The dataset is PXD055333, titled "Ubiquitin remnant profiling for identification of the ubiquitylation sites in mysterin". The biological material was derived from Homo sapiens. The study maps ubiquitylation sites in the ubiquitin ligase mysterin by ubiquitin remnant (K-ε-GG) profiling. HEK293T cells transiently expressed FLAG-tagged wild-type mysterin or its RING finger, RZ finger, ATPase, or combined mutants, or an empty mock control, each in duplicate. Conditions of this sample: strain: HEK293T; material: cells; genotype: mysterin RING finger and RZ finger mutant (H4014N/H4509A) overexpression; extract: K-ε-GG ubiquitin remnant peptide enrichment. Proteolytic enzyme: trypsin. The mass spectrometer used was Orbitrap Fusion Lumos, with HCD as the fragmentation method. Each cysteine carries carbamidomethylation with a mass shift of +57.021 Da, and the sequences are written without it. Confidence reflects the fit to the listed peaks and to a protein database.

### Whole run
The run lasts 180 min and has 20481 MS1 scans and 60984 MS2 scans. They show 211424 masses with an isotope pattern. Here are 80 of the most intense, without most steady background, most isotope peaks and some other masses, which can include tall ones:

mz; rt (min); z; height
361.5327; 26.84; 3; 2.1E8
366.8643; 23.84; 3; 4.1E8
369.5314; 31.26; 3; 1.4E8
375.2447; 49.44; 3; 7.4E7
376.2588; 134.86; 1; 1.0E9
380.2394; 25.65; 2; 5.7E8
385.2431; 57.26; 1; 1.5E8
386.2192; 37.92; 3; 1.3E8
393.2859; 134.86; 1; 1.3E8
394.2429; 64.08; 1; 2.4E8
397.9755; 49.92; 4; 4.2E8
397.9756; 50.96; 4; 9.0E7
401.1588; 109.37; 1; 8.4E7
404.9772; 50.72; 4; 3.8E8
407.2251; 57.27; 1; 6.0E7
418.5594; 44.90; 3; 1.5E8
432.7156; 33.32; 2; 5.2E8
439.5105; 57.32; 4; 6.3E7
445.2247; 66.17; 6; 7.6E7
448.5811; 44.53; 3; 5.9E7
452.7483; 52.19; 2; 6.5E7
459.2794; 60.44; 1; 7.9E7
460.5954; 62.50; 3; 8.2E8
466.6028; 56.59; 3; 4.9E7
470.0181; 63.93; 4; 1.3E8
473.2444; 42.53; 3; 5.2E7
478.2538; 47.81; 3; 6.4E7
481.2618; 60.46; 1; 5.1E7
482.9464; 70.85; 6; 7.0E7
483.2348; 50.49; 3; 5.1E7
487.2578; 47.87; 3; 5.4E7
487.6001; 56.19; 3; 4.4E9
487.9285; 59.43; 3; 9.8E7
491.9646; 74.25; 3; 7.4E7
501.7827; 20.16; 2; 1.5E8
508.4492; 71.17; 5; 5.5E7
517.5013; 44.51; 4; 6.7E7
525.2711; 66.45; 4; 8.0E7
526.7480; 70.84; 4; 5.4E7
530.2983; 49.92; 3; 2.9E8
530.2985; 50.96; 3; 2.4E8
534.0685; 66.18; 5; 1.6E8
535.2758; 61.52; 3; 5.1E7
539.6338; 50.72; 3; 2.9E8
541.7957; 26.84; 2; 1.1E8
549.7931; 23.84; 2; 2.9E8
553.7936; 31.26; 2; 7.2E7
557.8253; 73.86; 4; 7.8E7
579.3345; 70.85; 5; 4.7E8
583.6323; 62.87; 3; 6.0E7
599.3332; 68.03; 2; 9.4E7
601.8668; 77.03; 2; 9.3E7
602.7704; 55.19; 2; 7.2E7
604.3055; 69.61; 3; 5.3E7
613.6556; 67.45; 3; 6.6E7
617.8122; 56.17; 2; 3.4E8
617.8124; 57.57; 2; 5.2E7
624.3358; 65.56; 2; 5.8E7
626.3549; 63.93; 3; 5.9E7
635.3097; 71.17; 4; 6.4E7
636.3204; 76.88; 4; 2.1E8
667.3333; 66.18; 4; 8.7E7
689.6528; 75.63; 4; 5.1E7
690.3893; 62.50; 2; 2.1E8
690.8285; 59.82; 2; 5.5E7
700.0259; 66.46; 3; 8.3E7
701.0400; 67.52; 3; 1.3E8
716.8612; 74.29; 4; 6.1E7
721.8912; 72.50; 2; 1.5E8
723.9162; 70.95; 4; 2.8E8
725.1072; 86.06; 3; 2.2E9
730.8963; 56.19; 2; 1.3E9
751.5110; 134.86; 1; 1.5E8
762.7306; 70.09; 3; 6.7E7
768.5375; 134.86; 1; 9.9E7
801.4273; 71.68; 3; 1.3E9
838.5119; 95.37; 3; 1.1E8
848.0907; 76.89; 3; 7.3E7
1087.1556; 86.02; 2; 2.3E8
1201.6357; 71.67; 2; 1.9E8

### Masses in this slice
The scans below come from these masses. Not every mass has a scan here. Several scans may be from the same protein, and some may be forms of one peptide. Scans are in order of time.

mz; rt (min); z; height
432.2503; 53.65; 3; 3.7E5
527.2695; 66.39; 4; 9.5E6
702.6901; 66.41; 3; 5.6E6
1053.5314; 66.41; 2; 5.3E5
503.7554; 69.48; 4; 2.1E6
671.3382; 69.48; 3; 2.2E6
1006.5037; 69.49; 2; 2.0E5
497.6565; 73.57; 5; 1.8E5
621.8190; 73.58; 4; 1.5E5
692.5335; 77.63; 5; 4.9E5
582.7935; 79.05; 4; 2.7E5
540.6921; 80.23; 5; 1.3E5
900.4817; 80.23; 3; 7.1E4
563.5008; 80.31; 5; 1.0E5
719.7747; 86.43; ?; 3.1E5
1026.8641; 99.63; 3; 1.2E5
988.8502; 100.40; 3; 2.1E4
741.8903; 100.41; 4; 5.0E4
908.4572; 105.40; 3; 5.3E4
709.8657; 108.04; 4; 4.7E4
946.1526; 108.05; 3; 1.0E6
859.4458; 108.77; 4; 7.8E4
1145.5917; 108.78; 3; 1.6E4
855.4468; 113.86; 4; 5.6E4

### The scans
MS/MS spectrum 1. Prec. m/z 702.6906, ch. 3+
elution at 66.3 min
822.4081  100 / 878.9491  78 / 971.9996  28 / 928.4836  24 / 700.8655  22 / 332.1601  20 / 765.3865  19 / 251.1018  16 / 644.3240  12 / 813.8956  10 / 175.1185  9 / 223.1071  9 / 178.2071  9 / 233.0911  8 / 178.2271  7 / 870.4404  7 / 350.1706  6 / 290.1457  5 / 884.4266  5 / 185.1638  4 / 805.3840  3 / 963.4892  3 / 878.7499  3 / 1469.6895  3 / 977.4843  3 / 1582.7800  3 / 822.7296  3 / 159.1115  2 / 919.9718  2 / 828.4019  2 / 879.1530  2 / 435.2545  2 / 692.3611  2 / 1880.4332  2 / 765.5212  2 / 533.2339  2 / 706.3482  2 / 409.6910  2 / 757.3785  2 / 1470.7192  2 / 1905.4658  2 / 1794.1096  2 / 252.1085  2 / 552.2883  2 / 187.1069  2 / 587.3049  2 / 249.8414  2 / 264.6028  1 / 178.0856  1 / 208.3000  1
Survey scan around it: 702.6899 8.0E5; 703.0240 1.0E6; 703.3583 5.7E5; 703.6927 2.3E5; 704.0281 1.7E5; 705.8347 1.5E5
Proposed peptide: YSVINEINK(+114.04)IRENEDR (confidence 0.99)
Ion assignments: 822.4081 = y12^2+; 878.9491 = y13^2+; 971.9996 = y15^2+; 928.4836 = y14^2+; 700.8655 = y10^2+; 332.1601 = b3-H2O; 765.3865 = y11^2+; 251.1018 = b2; 644.3240 = y9^2+; 813.8956 = y12-NH3^2+; 175.1185 = y1; 223.1071 = a2; 233.0911 = b2-H2O; 870.4404 = y13-NH3^2+; 350.1706 = b3; 290.1457 = y2; 963.4892 = y15-NH3^2+; 159.1115 = internal-SV-CO; 919.9718 = y14-NH3^2+; 533.2339 = y4; 409.6910 = y6^2+; 187.1069 = internal-SV; 587.3049 = y8^2+

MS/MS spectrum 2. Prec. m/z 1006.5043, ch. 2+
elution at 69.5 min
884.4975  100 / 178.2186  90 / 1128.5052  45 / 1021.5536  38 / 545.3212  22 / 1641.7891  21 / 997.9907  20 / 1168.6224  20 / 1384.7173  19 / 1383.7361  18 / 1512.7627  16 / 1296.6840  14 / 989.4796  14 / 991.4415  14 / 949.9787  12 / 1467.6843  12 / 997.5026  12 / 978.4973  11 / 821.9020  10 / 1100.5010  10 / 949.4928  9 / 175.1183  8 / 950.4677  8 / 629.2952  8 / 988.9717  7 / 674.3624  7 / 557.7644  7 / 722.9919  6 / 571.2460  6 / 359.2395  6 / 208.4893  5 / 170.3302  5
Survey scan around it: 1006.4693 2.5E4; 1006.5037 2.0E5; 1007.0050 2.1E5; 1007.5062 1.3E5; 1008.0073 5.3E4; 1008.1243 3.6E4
Proposed peptide: K(+114.04)QEESQFHPLEWLAR (confidence 0.99)
Ion assignments: 884.4975 = y7; 1128.5052 = b8; 1021.5536 = y8; 545.3212 = y4; 1641.7891 = y13; 997.9907 = precursor-NH3^2+; 1168.6224 = y9; 1512.7627 = y12; 1296.6840 = y10; 991.4415 = b7; 1467.6843 = b11; 997.5026 = precursor-H2O^2+; 175.1183 = y1; 629.2952 = b4; 674.3624 = y5; 359.2395 = y3

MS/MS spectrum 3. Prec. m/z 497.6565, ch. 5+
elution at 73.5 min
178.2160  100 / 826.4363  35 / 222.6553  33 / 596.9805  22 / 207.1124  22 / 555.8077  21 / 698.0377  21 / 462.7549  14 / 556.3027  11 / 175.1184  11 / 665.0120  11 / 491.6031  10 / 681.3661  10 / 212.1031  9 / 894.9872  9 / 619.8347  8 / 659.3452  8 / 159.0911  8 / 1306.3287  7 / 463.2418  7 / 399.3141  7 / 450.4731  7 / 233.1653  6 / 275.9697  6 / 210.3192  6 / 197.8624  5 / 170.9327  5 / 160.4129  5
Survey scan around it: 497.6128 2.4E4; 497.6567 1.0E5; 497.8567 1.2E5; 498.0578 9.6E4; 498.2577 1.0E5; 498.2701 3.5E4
Proposed peptide: GTAYVGFHGGLWQSVHIDDLRR (confidence 0.90)
Ion assignments: 826.4363 = y14^2+; 222.6553 = y3^2+; 596.9805 = y15^3+; 555.8077 = y9^2+; 698.0377 = y18^3+; 462.7549 = y7^2+; 175.1184 = y1; 665.0120 = y17^3+; 212.1031 = b3-H2O; 619.8347 = y10^2+; 159.0911 = immonium W

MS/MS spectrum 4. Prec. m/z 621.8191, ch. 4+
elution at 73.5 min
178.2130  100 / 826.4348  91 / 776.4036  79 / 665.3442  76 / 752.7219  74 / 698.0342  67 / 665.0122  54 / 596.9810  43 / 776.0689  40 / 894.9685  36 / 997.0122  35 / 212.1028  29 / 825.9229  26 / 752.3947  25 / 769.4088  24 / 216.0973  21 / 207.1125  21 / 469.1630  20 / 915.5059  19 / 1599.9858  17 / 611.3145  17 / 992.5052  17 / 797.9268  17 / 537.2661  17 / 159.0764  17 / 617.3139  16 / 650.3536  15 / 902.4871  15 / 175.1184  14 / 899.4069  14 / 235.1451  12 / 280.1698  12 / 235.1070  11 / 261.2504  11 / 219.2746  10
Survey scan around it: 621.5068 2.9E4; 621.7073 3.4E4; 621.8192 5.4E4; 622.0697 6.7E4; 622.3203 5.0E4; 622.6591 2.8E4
The same neutral mass as scan 3, in a different charge state and at about the same time. Recurring here: that scan's y1, y14^2+, y15^3+, y17^3+ and y18^3+.
Proposed peptide: GTAYVGFHGGLWQSVHIDDLRR (confidence 0.90)
Ion assignments: 826.4348 = y14^2+; 776.4036 = y20^3+ isotope; 665.3442 = y17^3+ isotope; 698.0342 = y18^3+; 665.0122 = y17^3+; 596.9810 = y15^3+; 776.0689 = y20^3+; 894.9685 = y15^2+; 997.0122 = y17^2+; 212.1028 = b3-H2O; 752.3947 = y19^3+; 769.4088 = y12^2+; 216.0973 = internal-QS; 207.1125 = internal-AY-CO; 611.3145 = y10-NH3^2+; 797.9268 = y13^2+; 159.0764 = b2; 617.3139 = precursor-H2O^4+; 175.1184 = y1; 280.1698 = y4^2+; 235.1070 = internal-AY

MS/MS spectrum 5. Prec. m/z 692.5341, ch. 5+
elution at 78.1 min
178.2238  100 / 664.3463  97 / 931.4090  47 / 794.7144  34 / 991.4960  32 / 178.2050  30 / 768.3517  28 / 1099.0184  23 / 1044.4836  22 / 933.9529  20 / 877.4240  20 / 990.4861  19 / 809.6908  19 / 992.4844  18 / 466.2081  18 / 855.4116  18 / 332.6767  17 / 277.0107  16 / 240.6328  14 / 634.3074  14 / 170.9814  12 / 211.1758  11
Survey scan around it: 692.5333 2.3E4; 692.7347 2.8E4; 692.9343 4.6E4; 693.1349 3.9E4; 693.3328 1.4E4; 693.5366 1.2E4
Proposed peptide: HK(+114.04)GEMAYIVVQNHMNLSENASNNVPFSWK (confidence 0.90)
Ion assignments: 664.3463 = y5; 931.4090 = b7; 991.4960 = y8; 768.3517 = b6; 1044.4836 = b8; 933.9529 = b15^2+; 990.4861 = b16^2+; 466.2081 = b7^2+; 332.6767 = y5^2+

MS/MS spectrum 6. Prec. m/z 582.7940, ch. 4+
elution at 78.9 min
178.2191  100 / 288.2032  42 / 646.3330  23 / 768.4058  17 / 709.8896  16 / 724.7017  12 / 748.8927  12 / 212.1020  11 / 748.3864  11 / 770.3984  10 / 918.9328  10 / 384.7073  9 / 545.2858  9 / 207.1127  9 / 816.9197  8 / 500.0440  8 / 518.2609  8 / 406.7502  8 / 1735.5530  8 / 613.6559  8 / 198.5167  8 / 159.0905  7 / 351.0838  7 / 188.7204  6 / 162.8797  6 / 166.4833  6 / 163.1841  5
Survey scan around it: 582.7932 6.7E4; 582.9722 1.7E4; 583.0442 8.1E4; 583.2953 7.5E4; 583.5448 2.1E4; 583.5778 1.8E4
Proposed peptide: GTAYVGFHGGLWQSVHIDDLR (confidence 0.90)
Ion assignments: 288.2032 = y2; 768.4058 = y6; 748.8927 = y13^2+ isotope; 212.1020 = b3-H2O; 748.3864 = y13^2+; 384.7073 = y6^2+; 816.9197 = y14^2+; 518.2609 = y4; 159.0905 = immonium W

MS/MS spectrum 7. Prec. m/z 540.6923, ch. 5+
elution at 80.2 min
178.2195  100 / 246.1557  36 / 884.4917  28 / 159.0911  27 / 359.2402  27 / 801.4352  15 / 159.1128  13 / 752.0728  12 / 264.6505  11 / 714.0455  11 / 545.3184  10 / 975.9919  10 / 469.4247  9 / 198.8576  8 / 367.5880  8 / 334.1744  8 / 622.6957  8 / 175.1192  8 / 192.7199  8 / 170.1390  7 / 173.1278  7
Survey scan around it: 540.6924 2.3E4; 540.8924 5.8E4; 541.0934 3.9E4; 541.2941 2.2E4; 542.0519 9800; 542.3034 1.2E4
Proposed peptide: LSVFLK(+114.04)KQEESQFHPLEWLAR (confidence 0.45); alternatively LSVFLKK(+114.04)QEESQFHPLEWLAR (confidence 0.45)
The peaks do not settle the modification site.
Ion assignments under the best match: 246.1557 = y2; 884.4917 = y7; 159.0911 = immonium W; 359.2402 = y3; 264.6505 = y4-NH3^2+; 545.3184 = y4; 334.1744 = internal-SVF; 175.1192 = y1; 173.1278 = a2

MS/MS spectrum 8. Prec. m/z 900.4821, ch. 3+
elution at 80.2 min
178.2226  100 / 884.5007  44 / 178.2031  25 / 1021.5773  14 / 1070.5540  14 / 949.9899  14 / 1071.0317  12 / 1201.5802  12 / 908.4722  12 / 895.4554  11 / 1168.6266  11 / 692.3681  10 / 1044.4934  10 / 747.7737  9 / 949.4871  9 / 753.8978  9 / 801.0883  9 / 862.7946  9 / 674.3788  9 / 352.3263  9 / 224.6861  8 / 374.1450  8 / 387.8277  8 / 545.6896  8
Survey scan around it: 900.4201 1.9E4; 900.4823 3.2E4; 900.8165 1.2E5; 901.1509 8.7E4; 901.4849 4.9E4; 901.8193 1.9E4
Proposed peptide: LSVFLK(+114.04)KQEESQFHPLEWLAR (confidence 0.75); alternatively LSVFLKK(+114.04)QEESQFHPLEWLAR (confidence 0.10)
The peaks do not settle the modification site.
Ion assignments under the best match: 884.5007 = y7; 1021.5773 = y8; 1070.5540 = y16^2+; 949.9899 = y15^2+ isotope; 908.4722 = b14^2+; 1168.6266 = y9; 692.3681 = y11^2+; 949.4871 = y15^2+; 862.7946 = y20^3+

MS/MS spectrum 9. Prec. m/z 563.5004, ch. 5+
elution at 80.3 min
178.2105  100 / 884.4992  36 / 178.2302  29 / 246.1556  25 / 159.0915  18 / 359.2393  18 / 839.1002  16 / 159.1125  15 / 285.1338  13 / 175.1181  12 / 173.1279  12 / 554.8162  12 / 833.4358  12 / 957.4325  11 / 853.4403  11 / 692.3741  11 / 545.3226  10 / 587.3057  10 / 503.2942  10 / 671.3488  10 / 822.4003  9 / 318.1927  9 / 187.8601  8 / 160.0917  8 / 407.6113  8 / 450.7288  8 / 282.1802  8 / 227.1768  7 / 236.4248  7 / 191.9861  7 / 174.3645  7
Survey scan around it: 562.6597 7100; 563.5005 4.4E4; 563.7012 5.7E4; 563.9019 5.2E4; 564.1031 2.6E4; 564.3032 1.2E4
Proposed peptide: LSVFLK(+114.04)K(+114.04)QEESQFHPLEWLAR (confidence 0.35)
Ion assignments: 884.4992 = y7; 246.1556 = y2; 159.0915 = immonium W; 359.2393 = y3; 175.1181 = y1; 173.1279 = a2; 692.3741 = y11^2+; 545.3226 = y4; 503.2942 = internal-FLK(+114.04); 671.3488 = y15^3+; 282.1802 = b3-H2O

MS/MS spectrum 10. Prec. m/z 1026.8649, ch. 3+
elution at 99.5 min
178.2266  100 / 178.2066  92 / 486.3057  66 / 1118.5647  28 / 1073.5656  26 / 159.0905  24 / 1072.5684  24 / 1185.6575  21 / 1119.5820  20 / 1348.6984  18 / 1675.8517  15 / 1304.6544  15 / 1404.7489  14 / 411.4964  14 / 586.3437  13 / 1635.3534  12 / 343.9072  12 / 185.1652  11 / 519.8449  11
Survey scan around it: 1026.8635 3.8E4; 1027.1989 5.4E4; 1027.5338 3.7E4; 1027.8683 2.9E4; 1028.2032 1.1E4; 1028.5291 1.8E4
Proposed peptide: IK(+114.04)DYLEELWVQAQYITDAEGLPK(+114.04)K (confidence 0.25)
Ion assignments: 486.3057 = y3; 1118.5647 = b8; 1073.5656 = y9 isotope; 159.0905 = immonium W; 1072.5684 = y9; 1185.6575 = y10; 1348.6984 = y11; 1675.8517 = y14; 1304.6544 = b9

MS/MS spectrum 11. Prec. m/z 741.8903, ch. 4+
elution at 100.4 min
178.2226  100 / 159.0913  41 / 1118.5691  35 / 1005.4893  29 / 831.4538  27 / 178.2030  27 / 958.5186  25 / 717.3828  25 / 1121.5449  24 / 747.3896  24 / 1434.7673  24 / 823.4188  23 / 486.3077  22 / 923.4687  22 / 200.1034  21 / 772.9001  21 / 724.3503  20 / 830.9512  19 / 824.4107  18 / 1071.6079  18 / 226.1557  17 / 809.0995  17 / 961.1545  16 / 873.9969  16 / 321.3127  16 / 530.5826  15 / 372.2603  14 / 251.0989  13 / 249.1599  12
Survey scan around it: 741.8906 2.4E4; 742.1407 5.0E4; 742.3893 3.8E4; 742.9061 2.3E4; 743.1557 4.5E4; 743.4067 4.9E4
Proposed peptide: IK(+114.04)DYLEELWVQAQYITDAEGLPKK (confidence 0.90)
Ion assignments: 159.0913 = immonium W; 1118.5691 = b8; 1005.4893 = b7; 831.4538 = y15^2+ isotope; 958.5186 = y9; 717.3828 = y13^2+; 772.9001 = y14-NH3^2+; 830.9512 = y15^2+; 1071.6079 = y10; 372.2603 = y3

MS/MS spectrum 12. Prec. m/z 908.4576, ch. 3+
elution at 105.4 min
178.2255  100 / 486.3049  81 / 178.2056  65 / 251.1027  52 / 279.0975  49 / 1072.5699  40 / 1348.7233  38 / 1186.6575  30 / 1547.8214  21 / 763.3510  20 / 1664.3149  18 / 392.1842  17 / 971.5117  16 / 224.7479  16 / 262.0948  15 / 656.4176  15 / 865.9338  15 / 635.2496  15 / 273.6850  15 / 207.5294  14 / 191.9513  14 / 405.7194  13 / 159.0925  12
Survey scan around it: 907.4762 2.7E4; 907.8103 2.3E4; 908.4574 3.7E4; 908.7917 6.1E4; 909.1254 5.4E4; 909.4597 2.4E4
Proposed peptide: DYLEELWVQAQYITDAEGLPK(+114.04)K (confidence 0.85)
Ion assignments: 486.3049 = y3; 251.1027 = a2; 279.0975 = b2; 1072.5699 = y9; 1348.7233 = y11; 1547.8214 = y13; 763.3510 = b6; 392.1842 = b3; 971.5117 = y8; 656.4176 = y5; 159.0925 = immonium W

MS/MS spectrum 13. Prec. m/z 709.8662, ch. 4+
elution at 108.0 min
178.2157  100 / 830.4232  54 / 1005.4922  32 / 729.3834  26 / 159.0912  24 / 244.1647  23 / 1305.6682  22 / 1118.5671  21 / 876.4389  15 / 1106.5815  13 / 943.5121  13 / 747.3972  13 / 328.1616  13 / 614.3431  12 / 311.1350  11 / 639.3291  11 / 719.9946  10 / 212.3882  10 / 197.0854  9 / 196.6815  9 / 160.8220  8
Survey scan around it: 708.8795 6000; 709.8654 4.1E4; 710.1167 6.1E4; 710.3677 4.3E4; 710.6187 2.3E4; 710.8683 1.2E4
Against scan 11, the neutral mass is about 128.10 Da lighter. Recurring here: that scan's b7 and b8. Shifted by that mass: that scan's y3 to 244.1647 (y2 here), y9 to 830.4232 (y8 here), y10 to 943.5121 (y9 here).
Proposed peptide: IK(+114.04)DYLEELWVQAQYITDAEGLPK (confidence 0.99)
Ion assignments: 830.4232 = y8; 1005.4922 = b7; 729.3834 = y7; 159.0912 = immonium W; 244.1647 = y2; 1305.6682 = y12; 1118.5671 = b8; 876.4389 = b6; 1106.5815 = y10; 943.5121 = y9; 747.3972 = b5; 328.1616 = internal-QAQ; 614.3431 = y6

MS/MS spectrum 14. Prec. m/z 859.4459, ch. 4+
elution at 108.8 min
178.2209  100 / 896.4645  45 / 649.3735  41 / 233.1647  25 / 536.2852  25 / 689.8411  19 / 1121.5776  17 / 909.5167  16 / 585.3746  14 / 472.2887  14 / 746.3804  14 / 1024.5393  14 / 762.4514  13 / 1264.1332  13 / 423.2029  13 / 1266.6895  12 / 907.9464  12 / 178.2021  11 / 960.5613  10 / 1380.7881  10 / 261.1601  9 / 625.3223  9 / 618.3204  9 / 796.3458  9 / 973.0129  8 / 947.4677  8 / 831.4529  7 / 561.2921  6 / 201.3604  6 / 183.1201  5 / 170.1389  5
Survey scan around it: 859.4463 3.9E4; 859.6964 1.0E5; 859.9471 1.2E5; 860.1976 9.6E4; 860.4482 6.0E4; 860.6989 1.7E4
Proposed peptide: FLAQLHGEPQQELLQCYLK(+114.04)DFILLTM(+15.99)R (confidence 0.99)
Ion assignments: 896.4645 = b8; 649.3735 = y5; 233.1647 = a2; 536.2852 = y4; 689.8411 = b12^2+; 1121.5776 = b10; 909.5167 = y7; 585.3746 = y5-CH4SO; 472.2887 = y4-CH4SO; 746.3804 = b13^2+; 1024.5393 = y8; 762.4514 = y6; 423.2029 = y3; 1266.6895 = y9; 261.1601 = b2; 625.3223 = b11^2+; 561.2921 = b10^2+

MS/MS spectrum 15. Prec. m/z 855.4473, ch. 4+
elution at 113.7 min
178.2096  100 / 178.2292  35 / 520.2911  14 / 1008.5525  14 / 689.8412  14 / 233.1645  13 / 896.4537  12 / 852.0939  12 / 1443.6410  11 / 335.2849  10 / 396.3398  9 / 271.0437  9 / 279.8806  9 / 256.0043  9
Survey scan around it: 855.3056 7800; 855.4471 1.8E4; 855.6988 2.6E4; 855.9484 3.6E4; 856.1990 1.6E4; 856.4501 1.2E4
Compared with scan 14, this peptide measures about 15.99 Da lighter. Recurring here: that scan's b8 and b12^2+. Moved by the same mass: that scan's y4 to 520.2911, y8 to 1008.5525.
Proposed peptide: FLAQLHGEPQQELLQCYLK(+114.04)DFILLTMR (confidence 0.60)
Ion assignments: 520.2911 = y4; 1008.5525 = y8; 689.8412 = b12^2+; 233.1645 = a2; 896.4537 = b8

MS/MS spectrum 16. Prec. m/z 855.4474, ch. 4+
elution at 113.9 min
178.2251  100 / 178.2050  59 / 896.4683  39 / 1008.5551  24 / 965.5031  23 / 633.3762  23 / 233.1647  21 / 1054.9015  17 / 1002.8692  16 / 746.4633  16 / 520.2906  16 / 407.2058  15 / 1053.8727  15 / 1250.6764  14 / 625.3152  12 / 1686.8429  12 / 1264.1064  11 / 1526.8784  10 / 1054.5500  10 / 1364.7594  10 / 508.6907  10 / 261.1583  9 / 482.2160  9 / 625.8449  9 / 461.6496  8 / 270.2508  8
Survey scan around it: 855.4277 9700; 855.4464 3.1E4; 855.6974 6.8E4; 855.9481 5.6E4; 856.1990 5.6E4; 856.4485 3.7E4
Against scan 14, the neutral mass is about 15.99 Da lighter. The peaks in common include that scan's b2, b8 and b11^2+. Moved by the same mass: that scan's y3 to 407.2058, y4 to 520.2906, y5 to 633.3762, y6 to 746.4633, y8 to 1008.5551.
Proposed peptide: FLAQLHGEPQQELLQCYLK(+114.04)DFILLTMR (confidence 0.90)
Ion assignments: 896.4683 = b8; 1008.5551 = y8; 633.3762 = y5; 233.1647 = a2; 746.4633 = y6; 520.2906 = y4; 407.2058 = y3; 1250.6764 = y9; 625.3152 = b11^2+; 1686.8429 = y12; 261.1583 = b2; 625.8449 = y9^2+

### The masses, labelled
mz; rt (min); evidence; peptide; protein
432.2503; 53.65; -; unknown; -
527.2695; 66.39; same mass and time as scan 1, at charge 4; YSVINEINK(+114.04)IRENEDR; RNF213
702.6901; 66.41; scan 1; YSVINEINK(+114.04)IRENEDR; RNF213
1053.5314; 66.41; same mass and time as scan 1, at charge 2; YSVINEINK(+114.04)IRENEDR; RNF213
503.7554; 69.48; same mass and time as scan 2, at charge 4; K(+114.04)QEESQFHPLEWLAR; RNF213
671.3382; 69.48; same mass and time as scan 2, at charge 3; K(+114.04)QEESQFHPLEWLAR; RNF213
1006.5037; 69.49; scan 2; K(+114.04)QEESQFHPLEWLAR; RNF213
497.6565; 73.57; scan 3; GTAYVGFHGGLWQSVHIDDLRR; RNF213
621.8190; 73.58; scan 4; GTAYVGFHGGLWQSVHIDDLRR; RNF213
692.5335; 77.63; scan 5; HK(+114.04)GEMAYIVVQNHMNLSENASNNVPFSWK; RNF213
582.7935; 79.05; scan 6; GTAYVGFHGGLWQSVHIDDLR; RNF213
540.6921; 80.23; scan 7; LSVFLK(+114.04)KQEESQFHPLEWLAR (site uncertain); RNF213
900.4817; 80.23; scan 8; LSVFLK(+114.04)KQEESQFHPLEWLAR (site uncertain); RNF213
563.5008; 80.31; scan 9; LSVFLK(+114.04)K(+114.04)QEESQFHPLEWLAR (only a guess); RNF213, if the peptide is right
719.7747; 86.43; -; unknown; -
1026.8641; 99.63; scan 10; IK(+114.04)DYLEELWVQAQYITDAEGLPK(+114.04)K (only a guess); RNF213, if the peptide is right
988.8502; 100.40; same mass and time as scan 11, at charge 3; IK(+114.04)DYLEELWVQAQYITDAEGLPKK; RNF213
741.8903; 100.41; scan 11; IK(+114.04)DYLEELWVQAQYITDAEGLPKK; RNF213
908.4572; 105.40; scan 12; DYLEELWVQAQYITDAEGLPK(+114.04)K; RNF213
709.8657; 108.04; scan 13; IK(+114.04)DYLEELWVQAQYITDAEGLPK; RNF213
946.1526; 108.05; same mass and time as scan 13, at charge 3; IK(+114.04)DYLEELWVQAQYITDAEGLPK; RNF213
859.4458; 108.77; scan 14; FLAQLHGEPQQELLQCYLK(+114.04)DFILLTM(+15.99)R; RNF213
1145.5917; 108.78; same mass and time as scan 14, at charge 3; FLAQLHGEPQQELLQCYLK(+114.04)DFILLTM(+15.99)R; RNF213
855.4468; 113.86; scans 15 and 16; FLAQLHGEPQQELLQCYLK(+114.04)DFILLTMR; RNF213

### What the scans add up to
- Scans 1, 2, 3, 4, 5, 6, 7, 8, 11, 12, 13, 14 and 16: 10 peptides of E3 ubiquitin-protein ligase RNF213 (RNF213, Q63HN8). These scans cover residues 3396-3411, 3426-3447, 3586-3606, 3686-3738 and 3751-3777 of its 5207 residues. Scans 9, 10 and 15 may belong here too.